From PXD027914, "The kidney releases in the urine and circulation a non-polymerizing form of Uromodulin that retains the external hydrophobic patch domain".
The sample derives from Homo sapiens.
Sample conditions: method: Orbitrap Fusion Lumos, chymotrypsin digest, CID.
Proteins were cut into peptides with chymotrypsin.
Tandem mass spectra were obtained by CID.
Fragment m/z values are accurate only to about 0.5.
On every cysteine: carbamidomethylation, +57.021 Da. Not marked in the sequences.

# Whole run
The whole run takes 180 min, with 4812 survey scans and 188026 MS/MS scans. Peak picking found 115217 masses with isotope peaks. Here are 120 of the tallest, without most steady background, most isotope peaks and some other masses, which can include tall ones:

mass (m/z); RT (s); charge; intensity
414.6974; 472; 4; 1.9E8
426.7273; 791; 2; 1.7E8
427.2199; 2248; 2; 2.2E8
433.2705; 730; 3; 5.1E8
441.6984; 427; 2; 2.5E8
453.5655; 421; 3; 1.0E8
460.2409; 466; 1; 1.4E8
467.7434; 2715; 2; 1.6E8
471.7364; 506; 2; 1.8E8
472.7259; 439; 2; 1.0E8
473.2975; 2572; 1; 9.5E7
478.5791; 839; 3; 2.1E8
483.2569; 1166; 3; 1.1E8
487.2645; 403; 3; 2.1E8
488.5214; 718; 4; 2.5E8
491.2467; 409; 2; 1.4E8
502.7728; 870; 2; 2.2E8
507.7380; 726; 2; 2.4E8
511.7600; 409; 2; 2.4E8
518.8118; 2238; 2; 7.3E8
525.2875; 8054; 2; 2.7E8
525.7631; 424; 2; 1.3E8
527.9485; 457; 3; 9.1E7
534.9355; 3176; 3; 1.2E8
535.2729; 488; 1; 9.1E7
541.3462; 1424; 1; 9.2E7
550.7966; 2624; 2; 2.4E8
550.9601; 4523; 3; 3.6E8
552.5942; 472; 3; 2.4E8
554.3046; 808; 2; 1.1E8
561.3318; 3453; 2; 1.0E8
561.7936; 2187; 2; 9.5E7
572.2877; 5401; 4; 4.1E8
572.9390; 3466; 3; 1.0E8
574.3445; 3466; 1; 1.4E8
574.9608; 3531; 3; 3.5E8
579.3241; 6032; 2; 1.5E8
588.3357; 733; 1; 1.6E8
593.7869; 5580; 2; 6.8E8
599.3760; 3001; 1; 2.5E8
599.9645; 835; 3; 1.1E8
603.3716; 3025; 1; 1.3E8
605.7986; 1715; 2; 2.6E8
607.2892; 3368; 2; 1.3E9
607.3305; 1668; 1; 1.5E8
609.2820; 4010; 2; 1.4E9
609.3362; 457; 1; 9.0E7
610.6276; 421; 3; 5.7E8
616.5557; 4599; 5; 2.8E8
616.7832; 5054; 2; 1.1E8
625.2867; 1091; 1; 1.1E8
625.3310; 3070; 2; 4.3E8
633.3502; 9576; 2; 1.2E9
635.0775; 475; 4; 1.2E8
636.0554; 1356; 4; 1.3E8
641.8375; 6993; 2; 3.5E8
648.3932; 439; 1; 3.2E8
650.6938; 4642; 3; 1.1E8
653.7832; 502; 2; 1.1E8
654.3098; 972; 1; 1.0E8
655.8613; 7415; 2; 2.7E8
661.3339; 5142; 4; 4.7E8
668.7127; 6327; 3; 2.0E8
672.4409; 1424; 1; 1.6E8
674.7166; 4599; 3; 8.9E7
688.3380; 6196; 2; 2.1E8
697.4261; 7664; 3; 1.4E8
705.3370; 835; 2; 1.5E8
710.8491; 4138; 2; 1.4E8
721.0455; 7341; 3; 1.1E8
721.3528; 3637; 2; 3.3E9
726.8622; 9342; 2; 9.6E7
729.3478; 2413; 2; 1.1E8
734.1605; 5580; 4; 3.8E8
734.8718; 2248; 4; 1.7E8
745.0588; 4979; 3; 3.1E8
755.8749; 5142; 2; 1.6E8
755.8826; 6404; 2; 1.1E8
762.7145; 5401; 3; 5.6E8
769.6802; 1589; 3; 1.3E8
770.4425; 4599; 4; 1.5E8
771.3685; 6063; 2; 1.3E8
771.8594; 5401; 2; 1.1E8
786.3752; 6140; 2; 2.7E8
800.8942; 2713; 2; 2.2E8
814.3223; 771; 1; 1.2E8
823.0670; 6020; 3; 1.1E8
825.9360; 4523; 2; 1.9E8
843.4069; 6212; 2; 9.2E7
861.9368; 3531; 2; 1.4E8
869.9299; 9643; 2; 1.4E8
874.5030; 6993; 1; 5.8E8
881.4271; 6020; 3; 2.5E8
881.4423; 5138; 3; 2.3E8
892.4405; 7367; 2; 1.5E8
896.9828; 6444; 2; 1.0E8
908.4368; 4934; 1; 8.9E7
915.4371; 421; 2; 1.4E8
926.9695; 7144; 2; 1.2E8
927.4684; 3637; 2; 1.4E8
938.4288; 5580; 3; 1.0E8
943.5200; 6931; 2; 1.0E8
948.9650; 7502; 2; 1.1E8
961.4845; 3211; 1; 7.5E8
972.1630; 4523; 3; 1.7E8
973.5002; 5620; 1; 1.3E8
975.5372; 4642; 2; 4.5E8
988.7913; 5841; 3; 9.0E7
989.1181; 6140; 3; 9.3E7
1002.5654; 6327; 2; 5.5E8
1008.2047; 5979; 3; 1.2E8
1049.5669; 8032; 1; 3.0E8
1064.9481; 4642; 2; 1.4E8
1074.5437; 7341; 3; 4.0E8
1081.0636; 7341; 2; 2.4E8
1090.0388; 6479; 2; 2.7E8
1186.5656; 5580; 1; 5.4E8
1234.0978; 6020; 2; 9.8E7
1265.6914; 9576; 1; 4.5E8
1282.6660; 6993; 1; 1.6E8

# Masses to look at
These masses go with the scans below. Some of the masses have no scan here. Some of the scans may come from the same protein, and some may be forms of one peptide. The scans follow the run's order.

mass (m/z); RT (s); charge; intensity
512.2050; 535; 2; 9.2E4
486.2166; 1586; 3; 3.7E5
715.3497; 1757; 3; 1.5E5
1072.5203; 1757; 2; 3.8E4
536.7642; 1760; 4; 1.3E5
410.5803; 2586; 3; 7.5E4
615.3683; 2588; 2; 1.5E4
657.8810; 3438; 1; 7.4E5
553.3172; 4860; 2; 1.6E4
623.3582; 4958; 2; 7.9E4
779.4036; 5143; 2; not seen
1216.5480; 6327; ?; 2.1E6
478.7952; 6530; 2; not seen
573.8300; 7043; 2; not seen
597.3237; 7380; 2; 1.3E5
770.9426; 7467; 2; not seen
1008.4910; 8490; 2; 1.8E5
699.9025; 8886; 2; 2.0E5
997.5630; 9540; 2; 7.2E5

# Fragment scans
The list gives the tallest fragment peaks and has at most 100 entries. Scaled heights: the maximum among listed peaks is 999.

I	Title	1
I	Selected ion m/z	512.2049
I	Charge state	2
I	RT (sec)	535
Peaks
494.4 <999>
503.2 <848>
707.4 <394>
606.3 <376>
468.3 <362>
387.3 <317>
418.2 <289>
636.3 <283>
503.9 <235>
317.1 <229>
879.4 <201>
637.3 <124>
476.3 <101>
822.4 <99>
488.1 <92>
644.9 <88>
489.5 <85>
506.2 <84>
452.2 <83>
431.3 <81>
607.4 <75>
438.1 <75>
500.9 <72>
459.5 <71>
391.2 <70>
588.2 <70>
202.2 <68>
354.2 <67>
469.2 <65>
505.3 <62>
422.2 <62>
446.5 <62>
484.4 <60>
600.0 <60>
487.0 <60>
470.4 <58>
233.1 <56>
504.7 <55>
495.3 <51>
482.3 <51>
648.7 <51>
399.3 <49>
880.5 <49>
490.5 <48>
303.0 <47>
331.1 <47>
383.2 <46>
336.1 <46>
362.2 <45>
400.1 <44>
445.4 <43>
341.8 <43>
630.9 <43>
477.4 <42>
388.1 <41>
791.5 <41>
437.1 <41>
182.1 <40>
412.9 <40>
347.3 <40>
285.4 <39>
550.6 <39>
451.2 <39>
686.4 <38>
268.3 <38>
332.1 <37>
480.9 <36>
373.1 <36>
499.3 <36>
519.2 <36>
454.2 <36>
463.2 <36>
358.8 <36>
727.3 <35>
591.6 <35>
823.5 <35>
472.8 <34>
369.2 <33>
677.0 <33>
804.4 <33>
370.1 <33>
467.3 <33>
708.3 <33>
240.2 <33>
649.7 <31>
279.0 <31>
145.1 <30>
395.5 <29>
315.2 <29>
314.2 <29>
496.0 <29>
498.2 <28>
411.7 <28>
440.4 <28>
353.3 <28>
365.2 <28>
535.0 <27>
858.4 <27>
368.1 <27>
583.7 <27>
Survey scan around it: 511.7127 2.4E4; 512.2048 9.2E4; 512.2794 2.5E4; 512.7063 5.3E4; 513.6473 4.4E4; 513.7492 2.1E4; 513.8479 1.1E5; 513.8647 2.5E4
Peak assignments:
  519.2 y4
  606.3 y5 +S
  707.4 y6 +T
  822.4 y7 +N[Deamidated]
  879.4 y8 +G
  145.1 b2 +SG
  202.2 b3 +G
  317.1 b4 +N[Deamidated]
  858.4 b9
  431.3 y8-H2O^2+
  418.2 y3 or b5
  503.2 prec-H2O^2+
  607.4 y5 M+1
  708.3 y6 M+1
  823.5 y7 M+1
  880.5 y8 M+1
Possible identities:
1. SGGN[Deamidated]TSTDHF (0.99)

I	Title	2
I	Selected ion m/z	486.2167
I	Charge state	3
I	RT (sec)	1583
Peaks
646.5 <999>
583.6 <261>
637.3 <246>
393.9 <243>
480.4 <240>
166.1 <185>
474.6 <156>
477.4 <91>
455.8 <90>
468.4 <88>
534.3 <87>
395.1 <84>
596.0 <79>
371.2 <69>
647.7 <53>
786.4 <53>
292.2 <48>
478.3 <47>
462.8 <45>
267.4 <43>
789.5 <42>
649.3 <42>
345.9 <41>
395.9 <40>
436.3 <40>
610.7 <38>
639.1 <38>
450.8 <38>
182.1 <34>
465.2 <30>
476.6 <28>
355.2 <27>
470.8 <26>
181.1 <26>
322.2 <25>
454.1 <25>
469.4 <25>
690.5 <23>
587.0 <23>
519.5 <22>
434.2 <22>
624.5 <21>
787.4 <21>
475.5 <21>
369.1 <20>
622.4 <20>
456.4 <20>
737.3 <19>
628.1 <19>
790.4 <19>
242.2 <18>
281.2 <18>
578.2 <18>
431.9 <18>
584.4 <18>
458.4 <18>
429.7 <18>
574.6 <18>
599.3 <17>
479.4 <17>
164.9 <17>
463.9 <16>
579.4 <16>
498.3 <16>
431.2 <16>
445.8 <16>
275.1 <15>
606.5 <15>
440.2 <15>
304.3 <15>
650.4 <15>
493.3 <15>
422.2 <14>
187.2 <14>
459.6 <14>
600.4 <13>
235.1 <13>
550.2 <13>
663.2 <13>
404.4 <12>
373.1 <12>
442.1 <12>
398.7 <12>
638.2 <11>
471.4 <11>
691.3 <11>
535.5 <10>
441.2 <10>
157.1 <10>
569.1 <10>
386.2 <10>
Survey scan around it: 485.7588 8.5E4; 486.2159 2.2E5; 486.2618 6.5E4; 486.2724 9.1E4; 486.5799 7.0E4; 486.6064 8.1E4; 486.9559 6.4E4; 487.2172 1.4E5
Peak assignments:
  166.1 y1 +F
  646.5 y5
  462.8 y7^2+ +YD
  596.0 b11^2+
  480.4 prec-H2O^3+
Possible identities:
1. GSGETTYDHKNTF (0.65)
2. PSHPCANNTSVCL (0.10)
The fragments do not clearly separate these candidates.

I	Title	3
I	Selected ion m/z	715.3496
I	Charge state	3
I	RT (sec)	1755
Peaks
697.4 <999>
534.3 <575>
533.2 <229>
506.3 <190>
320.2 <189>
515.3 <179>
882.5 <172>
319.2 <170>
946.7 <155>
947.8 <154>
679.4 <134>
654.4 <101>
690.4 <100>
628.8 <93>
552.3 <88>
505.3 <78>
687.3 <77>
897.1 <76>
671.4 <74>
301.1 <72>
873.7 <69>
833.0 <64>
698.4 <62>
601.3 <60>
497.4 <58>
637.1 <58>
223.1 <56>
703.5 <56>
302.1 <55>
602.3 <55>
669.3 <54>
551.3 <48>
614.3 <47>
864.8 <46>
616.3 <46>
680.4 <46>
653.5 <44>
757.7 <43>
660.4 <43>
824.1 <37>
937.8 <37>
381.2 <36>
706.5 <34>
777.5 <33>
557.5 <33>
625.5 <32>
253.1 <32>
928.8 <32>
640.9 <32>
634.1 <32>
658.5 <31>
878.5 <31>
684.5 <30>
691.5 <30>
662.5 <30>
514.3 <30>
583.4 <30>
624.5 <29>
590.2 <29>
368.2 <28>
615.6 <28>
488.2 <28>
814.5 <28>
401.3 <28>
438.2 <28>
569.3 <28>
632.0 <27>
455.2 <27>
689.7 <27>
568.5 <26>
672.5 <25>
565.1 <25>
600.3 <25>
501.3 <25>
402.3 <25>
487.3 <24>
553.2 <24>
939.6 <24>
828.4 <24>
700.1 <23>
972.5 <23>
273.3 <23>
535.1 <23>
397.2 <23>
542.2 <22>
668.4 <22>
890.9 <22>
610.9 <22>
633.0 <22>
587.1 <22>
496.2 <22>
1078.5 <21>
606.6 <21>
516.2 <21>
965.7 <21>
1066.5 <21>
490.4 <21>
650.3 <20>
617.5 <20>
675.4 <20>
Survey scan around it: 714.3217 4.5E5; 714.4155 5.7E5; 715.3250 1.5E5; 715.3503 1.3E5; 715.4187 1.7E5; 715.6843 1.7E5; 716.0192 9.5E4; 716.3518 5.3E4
Peak assignments:
  253.1 y2 +SF
  381.2 y3 +K
  690.4 y6 +PIV
  777.5 y7 +S
  878.5 y8 +T
  965.7 y9 +S
  1066.5 y10 +T
  534.3 y10^2+
  1078.5 b9
  882.5 b16^2+
  946.7 b17^2+ +K
  691.5 y6 M+1
Possible identities:
1. SYTCEATHKTSTSPIVKSF (0.99)

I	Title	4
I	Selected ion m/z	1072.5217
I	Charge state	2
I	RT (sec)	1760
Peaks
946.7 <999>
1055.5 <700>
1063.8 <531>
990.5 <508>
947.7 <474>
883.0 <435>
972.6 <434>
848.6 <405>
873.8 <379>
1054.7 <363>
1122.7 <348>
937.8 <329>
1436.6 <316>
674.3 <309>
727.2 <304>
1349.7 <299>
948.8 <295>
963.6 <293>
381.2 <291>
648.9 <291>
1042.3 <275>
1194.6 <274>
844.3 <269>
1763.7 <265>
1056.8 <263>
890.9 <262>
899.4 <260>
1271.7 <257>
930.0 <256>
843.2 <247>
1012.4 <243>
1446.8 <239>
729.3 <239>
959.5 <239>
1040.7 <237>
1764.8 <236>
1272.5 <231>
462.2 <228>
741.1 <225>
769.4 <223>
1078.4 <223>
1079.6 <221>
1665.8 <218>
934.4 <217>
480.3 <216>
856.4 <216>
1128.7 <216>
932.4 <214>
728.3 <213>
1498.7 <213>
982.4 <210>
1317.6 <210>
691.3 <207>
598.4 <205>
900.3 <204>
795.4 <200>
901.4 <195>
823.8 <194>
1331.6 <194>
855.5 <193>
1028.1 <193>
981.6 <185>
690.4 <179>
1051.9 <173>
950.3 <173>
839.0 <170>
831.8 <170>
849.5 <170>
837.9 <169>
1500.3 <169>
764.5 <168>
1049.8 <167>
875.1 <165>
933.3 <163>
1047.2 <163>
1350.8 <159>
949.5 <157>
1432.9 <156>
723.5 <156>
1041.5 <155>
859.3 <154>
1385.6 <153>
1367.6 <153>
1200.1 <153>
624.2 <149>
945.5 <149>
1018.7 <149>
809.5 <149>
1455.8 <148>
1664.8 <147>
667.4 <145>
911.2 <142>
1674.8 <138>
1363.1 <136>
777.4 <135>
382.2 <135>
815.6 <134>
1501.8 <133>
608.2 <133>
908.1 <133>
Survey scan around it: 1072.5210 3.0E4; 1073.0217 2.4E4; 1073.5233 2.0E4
The same neutral mass as scan 3, at another charge and at about the same time. Shared peaks include that scan's b9, b17^2+, y3, y6 and y7.
Peak assignments:
  381.2 y3 +KSF
  480.3 y4 +V
  690.4 y6 +PI
  777.4 y7 +S
  1194.6 y11
  1331.6 y12 +H
  1432.9 y13 +T
  950.3 b8
  1078.4 b9 +K
  1367.6 b12 +TST
  1664.8 b15 +SPI
  1763.7 b16 +V
  946.7 b17^2+ +K
  462.2 y4-H2O
  795.4 b7-H2O
  932.4 b8-H2O
  1436.6 b13-H2O
  1063.8 prec-H2O^2+
  933.3 b8-H2O M+1
  1764.8 b16 M+1
Possible identities:
1. SYTCEATHKTSTSPIVKSF (0.99)

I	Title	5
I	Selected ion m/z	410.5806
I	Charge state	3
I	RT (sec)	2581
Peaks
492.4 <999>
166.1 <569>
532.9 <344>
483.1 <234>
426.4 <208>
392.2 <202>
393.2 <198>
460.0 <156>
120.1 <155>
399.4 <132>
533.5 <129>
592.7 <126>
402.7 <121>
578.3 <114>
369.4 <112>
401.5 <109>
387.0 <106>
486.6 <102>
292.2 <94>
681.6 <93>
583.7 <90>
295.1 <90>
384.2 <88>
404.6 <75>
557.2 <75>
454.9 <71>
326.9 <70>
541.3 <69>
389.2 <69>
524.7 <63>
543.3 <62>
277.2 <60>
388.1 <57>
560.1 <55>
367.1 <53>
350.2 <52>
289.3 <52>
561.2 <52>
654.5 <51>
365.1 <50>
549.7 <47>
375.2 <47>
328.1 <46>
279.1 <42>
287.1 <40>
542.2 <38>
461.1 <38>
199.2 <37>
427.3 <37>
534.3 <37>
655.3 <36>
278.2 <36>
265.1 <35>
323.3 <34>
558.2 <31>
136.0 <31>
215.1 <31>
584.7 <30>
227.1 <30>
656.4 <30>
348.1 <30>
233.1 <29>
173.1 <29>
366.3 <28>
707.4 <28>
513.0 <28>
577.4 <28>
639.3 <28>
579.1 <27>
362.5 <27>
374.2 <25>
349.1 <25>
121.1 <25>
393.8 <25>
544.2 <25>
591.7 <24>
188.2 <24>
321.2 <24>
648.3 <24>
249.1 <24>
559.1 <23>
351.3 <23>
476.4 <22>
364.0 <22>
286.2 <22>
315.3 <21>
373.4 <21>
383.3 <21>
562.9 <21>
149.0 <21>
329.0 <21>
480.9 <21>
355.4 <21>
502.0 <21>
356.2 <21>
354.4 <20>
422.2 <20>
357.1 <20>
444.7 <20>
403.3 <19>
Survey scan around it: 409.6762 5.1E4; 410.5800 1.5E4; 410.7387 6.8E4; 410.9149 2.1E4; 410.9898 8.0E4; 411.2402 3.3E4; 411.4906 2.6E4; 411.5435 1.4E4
Peak assignments:
  166.1 y1 +F
  578.3 y5
  707.4 y6 +E
  402.7 y7^2+ +P
  426.4 b4
  532.9 b10^2+
  120.1 imm F
  427.3 b4 M+1
Possible identities:
1. KLAIPEGKQVF (0.99)

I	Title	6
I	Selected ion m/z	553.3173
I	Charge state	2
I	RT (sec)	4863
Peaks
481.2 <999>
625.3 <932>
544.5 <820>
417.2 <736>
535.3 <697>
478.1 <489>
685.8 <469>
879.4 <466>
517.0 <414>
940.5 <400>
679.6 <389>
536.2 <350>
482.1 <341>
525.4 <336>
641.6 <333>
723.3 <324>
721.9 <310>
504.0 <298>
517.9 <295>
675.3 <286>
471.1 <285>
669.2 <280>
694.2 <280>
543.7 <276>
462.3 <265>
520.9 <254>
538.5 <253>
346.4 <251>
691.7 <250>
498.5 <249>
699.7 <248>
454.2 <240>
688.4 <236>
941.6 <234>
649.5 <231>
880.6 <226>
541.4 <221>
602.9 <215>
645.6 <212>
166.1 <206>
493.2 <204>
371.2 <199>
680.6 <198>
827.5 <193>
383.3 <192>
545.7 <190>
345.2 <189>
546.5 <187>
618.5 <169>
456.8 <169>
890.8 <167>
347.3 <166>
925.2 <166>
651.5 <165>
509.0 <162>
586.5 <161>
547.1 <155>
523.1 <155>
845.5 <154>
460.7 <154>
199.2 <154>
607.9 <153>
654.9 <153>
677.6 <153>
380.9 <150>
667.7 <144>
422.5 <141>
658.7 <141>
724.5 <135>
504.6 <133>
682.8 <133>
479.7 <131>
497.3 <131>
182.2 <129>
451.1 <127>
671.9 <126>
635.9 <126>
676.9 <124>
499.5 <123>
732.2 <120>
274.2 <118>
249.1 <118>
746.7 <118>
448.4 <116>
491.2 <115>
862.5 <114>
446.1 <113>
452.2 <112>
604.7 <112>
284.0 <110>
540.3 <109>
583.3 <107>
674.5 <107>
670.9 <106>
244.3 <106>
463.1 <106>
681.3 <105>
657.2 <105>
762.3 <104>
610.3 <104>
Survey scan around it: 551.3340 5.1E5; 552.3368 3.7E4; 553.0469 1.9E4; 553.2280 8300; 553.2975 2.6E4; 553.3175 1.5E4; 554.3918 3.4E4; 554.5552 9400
Peak assignments:
  166.1 y1 +F
  723.3 y6
  879.4 y8 +GV
  284.0 b3 +ILG
  383.3 b4 +V
  827.5 b8
  940.5 b9 +I
  199.2 a2
  544.5 prec-H2O^2+
  724.5 y6 M+1
  880.6 y8 M+1
  941.6 b9 M+1
Possible identities:
1. ILGVDSKNIF (0.90)

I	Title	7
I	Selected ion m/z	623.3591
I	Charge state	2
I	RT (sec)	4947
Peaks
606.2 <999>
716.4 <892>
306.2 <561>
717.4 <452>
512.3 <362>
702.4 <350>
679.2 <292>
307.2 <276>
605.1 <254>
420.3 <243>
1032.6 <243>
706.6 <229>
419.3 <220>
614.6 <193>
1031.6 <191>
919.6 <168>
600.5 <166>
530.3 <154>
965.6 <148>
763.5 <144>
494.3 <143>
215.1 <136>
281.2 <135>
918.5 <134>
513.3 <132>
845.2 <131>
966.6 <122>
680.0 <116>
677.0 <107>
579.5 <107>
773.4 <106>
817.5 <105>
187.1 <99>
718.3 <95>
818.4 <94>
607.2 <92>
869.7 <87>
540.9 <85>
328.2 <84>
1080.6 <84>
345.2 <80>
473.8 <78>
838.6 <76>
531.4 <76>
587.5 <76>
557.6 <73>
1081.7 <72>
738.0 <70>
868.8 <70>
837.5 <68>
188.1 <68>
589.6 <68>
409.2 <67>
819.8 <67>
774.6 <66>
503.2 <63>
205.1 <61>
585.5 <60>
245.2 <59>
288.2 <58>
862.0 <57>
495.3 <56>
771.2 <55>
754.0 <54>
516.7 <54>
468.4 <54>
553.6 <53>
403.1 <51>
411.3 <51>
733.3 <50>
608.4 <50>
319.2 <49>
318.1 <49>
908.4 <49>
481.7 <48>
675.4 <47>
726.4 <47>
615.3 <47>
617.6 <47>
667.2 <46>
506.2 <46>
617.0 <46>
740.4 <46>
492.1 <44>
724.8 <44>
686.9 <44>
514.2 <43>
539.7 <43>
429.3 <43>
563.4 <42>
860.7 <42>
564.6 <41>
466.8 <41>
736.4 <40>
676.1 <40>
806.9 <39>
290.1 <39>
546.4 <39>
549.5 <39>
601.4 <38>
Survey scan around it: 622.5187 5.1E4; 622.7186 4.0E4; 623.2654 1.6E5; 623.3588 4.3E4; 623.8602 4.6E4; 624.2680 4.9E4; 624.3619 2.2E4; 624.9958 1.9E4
Peak assignments:
  281.2 y2 +DF
  409.2 y3 +K
  716.4 y6 +PPL
  817.5 y7 +T
  918.5 y8 +T
  1031.6 y9 +I
  215.1 b2 +TI
  328.2 b3 +I
  429.3 b4 +T
  530.3 b5 +T
  837.5 b8 +PPL
  965.6 b9 +K
  1080.6 b10 +D
  540.9 b10^2+
  411.3 b4-H2O
  512.3 b5-H2O
  187.1 a2
  614.6 prec-H2O^2+
  513.3 b5-H2O M+1
  717.4 y6 M+1
  1081.7 b10 M+1
Possible identities:
1. TIITTPPLKDF (0.99)

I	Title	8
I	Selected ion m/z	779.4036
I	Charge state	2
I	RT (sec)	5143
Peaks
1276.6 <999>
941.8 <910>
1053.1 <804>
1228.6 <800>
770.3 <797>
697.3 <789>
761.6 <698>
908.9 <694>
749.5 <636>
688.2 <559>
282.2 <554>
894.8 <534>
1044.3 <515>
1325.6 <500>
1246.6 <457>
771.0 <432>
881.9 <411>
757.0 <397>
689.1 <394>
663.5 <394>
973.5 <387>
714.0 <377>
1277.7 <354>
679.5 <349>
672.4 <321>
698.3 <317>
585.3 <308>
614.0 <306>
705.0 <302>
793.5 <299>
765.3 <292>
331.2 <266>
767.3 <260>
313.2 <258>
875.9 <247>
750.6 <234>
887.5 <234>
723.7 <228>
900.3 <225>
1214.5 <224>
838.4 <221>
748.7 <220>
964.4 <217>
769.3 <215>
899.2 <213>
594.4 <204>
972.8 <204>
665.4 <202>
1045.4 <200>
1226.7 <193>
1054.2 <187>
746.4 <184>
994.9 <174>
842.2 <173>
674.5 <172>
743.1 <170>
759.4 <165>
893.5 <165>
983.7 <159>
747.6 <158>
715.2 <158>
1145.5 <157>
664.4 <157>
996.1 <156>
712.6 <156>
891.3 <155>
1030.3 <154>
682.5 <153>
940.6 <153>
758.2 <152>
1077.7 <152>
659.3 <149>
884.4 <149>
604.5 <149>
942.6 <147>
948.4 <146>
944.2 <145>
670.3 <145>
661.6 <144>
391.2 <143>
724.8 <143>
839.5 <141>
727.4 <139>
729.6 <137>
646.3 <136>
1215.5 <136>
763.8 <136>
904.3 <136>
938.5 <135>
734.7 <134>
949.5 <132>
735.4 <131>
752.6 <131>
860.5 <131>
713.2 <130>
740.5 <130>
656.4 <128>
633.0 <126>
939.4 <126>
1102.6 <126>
Peak assignments:
  765.3 y7
  893.5 y8 +Q
  964.4 y9 +A
  1276.6 y13
  282.2 b3 +PLA
  594.4 b7
  665.4 b8 +A
  793.5 b9 +Q
  1226.7 b13
  1325.6 b14 +V
  646.3 y6-H2O
  770.3 prec-H2O^2+
  1277.7 y13 M+1
Possible identities:
1. PLAPGSAAQTNSMVTL (0.90)

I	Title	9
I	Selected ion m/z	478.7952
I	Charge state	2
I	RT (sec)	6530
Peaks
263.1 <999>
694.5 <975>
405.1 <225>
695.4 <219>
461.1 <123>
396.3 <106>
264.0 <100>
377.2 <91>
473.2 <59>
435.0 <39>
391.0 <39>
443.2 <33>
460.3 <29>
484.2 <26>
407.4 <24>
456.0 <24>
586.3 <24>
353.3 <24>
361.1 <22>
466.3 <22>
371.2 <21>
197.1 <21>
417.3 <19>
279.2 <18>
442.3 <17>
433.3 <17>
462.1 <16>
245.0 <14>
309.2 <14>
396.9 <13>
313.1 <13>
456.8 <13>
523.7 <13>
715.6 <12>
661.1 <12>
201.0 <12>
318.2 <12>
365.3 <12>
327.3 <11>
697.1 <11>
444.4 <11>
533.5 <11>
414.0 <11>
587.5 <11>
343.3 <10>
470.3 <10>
Peak assignments:
  263.1 y2 +PF
  473.2 y4 +PL
  586.3 y5 +I
  371.2 b3 +KIE
  484.2 b4 +I
  694.5 b6 +PL
  396.3 b7^2+ +P
  353.3 b3-H2O
  466.3 b4-H2O
  587.5 y5 M+1
  695.4 b6 M+1
Possible identities:
1. KIEIPLPF (0.99)

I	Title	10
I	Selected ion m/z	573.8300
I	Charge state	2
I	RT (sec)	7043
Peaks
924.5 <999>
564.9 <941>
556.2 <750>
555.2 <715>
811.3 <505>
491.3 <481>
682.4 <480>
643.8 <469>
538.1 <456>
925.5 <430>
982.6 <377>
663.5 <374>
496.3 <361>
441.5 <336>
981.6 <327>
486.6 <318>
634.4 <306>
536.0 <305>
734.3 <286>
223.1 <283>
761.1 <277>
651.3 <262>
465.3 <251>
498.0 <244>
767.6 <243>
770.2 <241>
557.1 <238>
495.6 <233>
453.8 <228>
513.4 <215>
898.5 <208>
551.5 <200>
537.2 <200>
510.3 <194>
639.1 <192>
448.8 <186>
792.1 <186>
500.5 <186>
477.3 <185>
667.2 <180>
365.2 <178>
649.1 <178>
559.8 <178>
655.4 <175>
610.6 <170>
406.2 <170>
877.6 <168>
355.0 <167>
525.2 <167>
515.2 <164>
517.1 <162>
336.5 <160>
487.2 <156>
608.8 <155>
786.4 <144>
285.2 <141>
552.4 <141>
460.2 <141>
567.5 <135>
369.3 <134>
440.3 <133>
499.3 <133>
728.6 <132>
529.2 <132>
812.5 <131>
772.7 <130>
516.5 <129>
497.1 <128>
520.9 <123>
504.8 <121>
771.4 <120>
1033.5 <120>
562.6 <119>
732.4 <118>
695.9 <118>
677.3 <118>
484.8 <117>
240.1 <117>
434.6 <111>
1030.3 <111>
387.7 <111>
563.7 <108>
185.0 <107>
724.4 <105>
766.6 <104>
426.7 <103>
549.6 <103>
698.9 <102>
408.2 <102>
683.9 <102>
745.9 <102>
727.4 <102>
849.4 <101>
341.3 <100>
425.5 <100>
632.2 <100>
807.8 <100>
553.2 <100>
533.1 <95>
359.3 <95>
Peak assignments:
  223.1 y2 +GF
  465.3 y4 +EL
  651.3 y6 +GE
  1033.5 y9 +RIL
  496.3 b4
  682.4 b6 +GE
  924.5 b8 +EL
  981.6 b9 +G
  491.3 b9^2+
  365.2 b3-H2O
  564.9 prec-H2O^2+
  925.5 b8 M+1
Possible identities:
1. LRILGEELGF (0.99)

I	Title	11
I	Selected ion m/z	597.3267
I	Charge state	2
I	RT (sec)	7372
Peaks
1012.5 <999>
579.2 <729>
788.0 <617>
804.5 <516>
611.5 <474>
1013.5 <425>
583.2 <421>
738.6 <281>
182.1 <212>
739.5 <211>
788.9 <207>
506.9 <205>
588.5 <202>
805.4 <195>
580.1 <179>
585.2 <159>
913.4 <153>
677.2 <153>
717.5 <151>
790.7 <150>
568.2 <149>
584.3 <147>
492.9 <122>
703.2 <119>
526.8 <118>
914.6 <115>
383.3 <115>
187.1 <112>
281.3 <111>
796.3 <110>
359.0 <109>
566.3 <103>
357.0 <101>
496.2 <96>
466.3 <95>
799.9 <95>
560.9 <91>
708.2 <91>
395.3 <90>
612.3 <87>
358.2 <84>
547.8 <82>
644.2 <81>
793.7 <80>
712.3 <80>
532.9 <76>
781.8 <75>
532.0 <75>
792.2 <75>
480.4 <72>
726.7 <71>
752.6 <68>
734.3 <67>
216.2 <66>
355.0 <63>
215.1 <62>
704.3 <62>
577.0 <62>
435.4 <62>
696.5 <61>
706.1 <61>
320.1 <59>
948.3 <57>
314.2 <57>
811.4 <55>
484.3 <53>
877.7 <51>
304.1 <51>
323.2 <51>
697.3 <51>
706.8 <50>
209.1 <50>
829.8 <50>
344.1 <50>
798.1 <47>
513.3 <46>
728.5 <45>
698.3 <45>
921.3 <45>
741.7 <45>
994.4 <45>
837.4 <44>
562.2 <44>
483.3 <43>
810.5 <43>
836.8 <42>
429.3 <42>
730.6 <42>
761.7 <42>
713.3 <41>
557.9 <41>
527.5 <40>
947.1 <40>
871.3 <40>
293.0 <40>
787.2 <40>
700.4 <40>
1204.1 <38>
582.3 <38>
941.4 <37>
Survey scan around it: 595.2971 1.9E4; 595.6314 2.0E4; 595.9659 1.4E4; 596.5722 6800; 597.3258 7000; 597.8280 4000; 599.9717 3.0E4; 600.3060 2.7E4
Peak assignments:
  182.1 y1 +Y
  281.3 y2 +V
  395.3 y3 +N
  496.2 y4 +T
  583.2 y5 +S
  811.4 y7 +DL
  383.3 b4
  611.5 b6 +DL
  913.4 b9 +STN
  1012.5 b10 +V
  566.3 y5-NH3
  588.5 prec-H2O^2+
  584.3 y5 M+1
  612.3 b6 M+1
  1013.5 b10 M+1
Possible identities:
1. LGVLDLSTNVY (0.99)

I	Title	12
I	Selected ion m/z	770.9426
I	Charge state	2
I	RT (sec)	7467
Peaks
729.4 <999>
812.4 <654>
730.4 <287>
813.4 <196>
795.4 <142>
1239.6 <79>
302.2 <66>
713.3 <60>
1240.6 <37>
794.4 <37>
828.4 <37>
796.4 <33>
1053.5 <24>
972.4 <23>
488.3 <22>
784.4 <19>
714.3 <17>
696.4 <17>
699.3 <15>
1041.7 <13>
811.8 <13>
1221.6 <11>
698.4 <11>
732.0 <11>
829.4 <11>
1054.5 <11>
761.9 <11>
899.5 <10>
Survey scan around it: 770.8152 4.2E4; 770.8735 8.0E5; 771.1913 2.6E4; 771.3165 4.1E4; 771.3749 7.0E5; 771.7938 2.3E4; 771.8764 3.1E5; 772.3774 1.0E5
Peak assignments:
  488.3 y4
  729.4 y6 +KI
  828.4 y7 +V
  713.3 b7
  812.4 b8 +V
  1053.5 b10 +KI
  696.4 b7-NH3
  794.4 b8-H2O
  795.4 b8-NH3
  302.2 a3
  714.3 b7 M+1
  730.4 y6 M+1
  796.4 b8-NH3 M+1
  813.4 b8 M+1
  829.4 y7 M+1
  1054.5 b10 M+1
Possible identities:
1. ELSNGVIVKINNQL (0.60)

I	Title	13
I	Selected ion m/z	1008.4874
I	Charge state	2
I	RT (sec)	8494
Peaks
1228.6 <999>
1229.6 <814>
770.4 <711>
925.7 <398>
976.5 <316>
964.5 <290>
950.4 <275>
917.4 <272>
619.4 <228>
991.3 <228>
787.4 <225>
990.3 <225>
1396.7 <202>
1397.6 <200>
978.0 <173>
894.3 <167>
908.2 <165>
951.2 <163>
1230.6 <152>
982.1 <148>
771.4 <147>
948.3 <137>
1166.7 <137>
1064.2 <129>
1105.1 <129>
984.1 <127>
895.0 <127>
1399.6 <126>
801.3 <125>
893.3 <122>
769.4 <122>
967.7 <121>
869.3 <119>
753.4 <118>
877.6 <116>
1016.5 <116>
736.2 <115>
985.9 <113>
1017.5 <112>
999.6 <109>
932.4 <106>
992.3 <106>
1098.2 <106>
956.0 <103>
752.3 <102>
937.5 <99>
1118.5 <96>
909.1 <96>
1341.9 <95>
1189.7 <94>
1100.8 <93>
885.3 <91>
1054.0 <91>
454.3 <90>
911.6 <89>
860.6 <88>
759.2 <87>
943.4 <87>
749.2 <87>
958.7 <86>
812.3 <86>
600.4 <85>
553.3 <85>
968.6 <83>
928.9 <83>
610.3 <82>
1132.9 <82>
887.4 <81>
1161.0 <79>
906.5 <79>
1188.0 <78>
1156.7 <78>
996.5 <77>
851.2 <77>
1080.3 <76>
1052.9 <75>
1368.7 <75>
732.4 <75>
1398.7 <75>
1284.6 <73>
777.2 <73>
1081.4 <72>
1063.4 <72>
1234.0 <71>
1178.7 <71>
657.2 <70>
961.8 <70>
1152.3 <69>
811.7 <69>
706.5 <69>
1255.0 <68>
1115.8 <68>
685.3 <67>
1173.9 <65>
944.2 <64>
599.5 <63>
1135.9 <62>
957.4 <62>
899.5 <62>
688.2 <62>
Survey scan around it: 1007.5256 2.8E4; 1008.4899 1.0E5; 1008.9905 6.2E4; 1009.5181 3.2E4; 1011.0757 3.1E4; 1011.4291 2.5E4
Peak assignments:
  619.4 y5
  732.4 y6 +I
  869.3 y7 +H
  1016.5 y8 +F
  1228.6 y10 +PD
  787.4 b7
  1396.7 b12
  925.7 b16^2+
  600.4 b5-NH3
  657.2 b6-NH3
  769.4 b7-H2O
  770.4 b7-NH3
  1368.7 a12
  771.4 b7-NH3 M+1
  1229.6 y10 M+1
  1397.6 b12 M+1
Possible identities:
1. NLQNM[Oxidation]GLPDFHIPENLF picked at isotope +1 (0.90)
2. N[Deamidated]LQNM[Oxidation]GLPDFHIPENLF (0.05)
Deamidation and a 13C precursor both add about 1 Da.

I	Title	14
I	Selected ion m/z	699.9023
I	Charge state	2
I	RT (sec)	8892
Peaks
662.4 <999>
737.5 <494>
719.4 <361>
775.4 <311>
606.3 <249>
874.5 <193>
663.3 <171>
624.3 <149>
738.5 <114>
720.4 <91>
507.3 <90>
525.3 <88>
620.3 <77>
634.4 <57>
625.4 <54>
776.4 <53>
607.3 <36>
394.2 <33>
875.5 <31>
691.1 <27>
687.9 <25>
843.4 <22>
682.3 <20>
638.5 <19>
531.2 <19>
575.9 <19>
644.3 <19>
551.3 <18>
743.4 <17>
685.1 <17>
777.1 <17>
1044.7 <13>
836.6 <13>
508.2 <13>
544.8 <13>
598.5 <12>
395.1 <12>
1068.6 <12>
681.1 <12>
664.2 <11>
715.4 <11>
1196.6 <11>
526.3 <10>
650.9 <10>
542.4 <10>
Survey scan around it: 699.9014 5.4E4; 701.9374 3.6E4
Peak assignments:
  662.4 y6
  775.4 y7 +I
  874.5 y8 +V
  525.3 b6
  624.3 b7 +V
  737.5 b8 +I
  1068.6 b11 +PSF
  394.2 b5-H2O
  507.3 b6-H2O
  606.3 b7-H2O
  719.4 b8-H2O
  691.1 prec-H2O^2+
  395.1 b5-H2O M+1
  508.2 b6-H2O M+1
  526.3 b6 M+1
  607.3 b7-H2O M+1
  625.4 b7 M+1
  663.3 y6 M+1
  720.4 b8-H2O M+1
  738.5 b8 M+1
  776.4 y7 M+1
  875.5 y8 M+1
Possible identities:
1. SVPAGIVIPSFQAL (0.90)

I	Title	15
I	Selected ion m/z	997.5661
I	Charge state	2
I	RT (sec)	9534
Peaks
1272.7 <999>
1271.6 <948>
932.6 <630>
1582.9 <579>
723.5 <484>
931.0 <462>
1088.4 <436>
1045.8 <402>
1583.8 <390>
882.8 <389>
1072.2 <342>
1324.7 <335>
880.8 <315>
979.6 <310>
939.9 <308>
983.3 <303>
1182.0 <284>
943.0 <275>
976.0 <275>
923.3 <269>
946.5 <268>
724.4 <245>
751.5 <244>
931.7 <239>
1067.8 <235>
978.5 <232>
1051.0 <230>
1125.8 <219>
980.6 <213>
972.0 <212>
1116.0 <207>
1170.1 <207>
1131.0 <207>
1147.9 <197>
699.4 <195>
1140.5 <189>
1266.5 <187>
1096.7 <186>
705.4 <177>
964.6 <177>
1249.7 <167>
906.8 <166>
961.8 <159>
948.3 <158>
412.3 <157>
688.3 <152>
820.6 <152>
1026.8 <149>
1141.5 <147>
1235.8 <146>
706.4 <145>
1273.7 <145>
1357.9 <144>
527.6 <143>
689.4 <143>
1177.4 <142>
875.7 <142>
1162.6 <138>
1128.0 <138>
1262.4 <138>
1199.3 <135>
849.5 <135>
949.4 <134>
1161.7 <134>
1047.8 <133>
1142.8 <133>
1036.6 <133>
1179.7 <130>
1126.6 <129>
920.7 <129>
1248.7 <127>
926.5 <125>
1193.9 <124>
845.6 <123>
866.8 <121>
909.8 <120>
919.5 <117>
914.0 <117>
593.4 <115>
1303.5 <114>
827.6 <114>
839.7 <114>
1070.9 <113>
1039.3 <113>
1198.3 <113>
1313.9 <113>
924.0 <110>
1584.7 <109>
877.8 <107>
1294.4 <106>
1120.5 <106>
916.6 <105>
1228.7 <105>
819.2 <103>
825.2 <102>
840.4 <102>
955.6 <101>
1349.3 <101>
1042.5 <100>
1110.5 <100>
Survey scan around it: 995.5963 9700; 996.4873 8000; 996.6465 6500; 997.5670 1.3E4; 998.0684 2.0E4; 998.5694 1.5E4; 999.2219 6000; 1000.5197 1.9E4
Peak assignments:
  946.5 y8
  1045.8 y9 +V
  1271.6 y11 +PE
  1582.9 y14 +PTL
  412.3 b4
  723.5 b7 +PTL
  820.6 b8 +P
  882.8 b16^2+
  593.4 b6-NH3
  705.4 b7-H2O
  724.4 b7 M+1
  1583.8 y14 M+1
Possible identities:
1. ALNLPTLPEVKFPEVDVL (0.99)

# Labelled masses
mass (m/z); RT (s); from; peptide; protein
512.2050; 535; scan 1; SGGN[Deamidated]TSTDHF; APOB
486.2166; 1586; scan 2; GSGETTYDHKNTF (uncertain); APOB, if the peptide is right
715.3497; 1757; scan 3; SYTCEATHKTSTSPIVKSF; -
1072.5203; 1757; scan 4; SYTCEATHKTSTSPIVKSF; -
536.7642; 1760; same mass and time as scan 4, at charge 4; SYTCEATHKTSTSPIVKSF; -
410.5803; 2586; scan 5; KLAIPEGKQVF; APOB
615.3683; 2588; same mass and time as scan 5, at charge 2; KLAIPEGKQVF; APOB
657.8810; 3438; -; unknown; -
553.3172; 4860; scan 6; ILGVDSKNIF; APOB
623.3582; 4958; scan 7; TIITTPPLKDF; APOB
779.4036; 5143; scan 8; PLAPGSAAQTNSMVTL; -
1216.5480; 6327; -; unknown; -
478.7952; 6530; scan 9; KIEIPLPF; APOB
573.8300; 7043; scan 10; LRILGEELGF; APOB
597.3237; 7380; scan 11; LGVLDLSTNVY; APOB
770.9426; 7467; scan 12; ELSNGVIVKINNQL (uncertain); APOB, if the peptide is right
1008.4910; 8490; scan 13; NLQNM[Oxidation]GLPDFHIPENLF picked at isotope +1; APOB
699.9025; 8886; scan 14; SVPAGIVIPSFQAL; APOB
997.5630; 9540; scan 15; ALNLPTLPEVKFPEVDVL; APOB

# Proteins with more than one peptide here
- Scans 1, 5, 6, 7, 9, 10, 11, 13, 14 and 15: 10 peptides of Apolipoprotein B-100 (APOB, P04114). These scans cover residues 132-142, 777-786, 1262-1278, 1295-1302, 1353-1363, 1374-1383, 1718-1727, 3140-3150, 3780-3797 and 3870-3883 of its 4563 residues. Scans 2 and 12 may belong here too.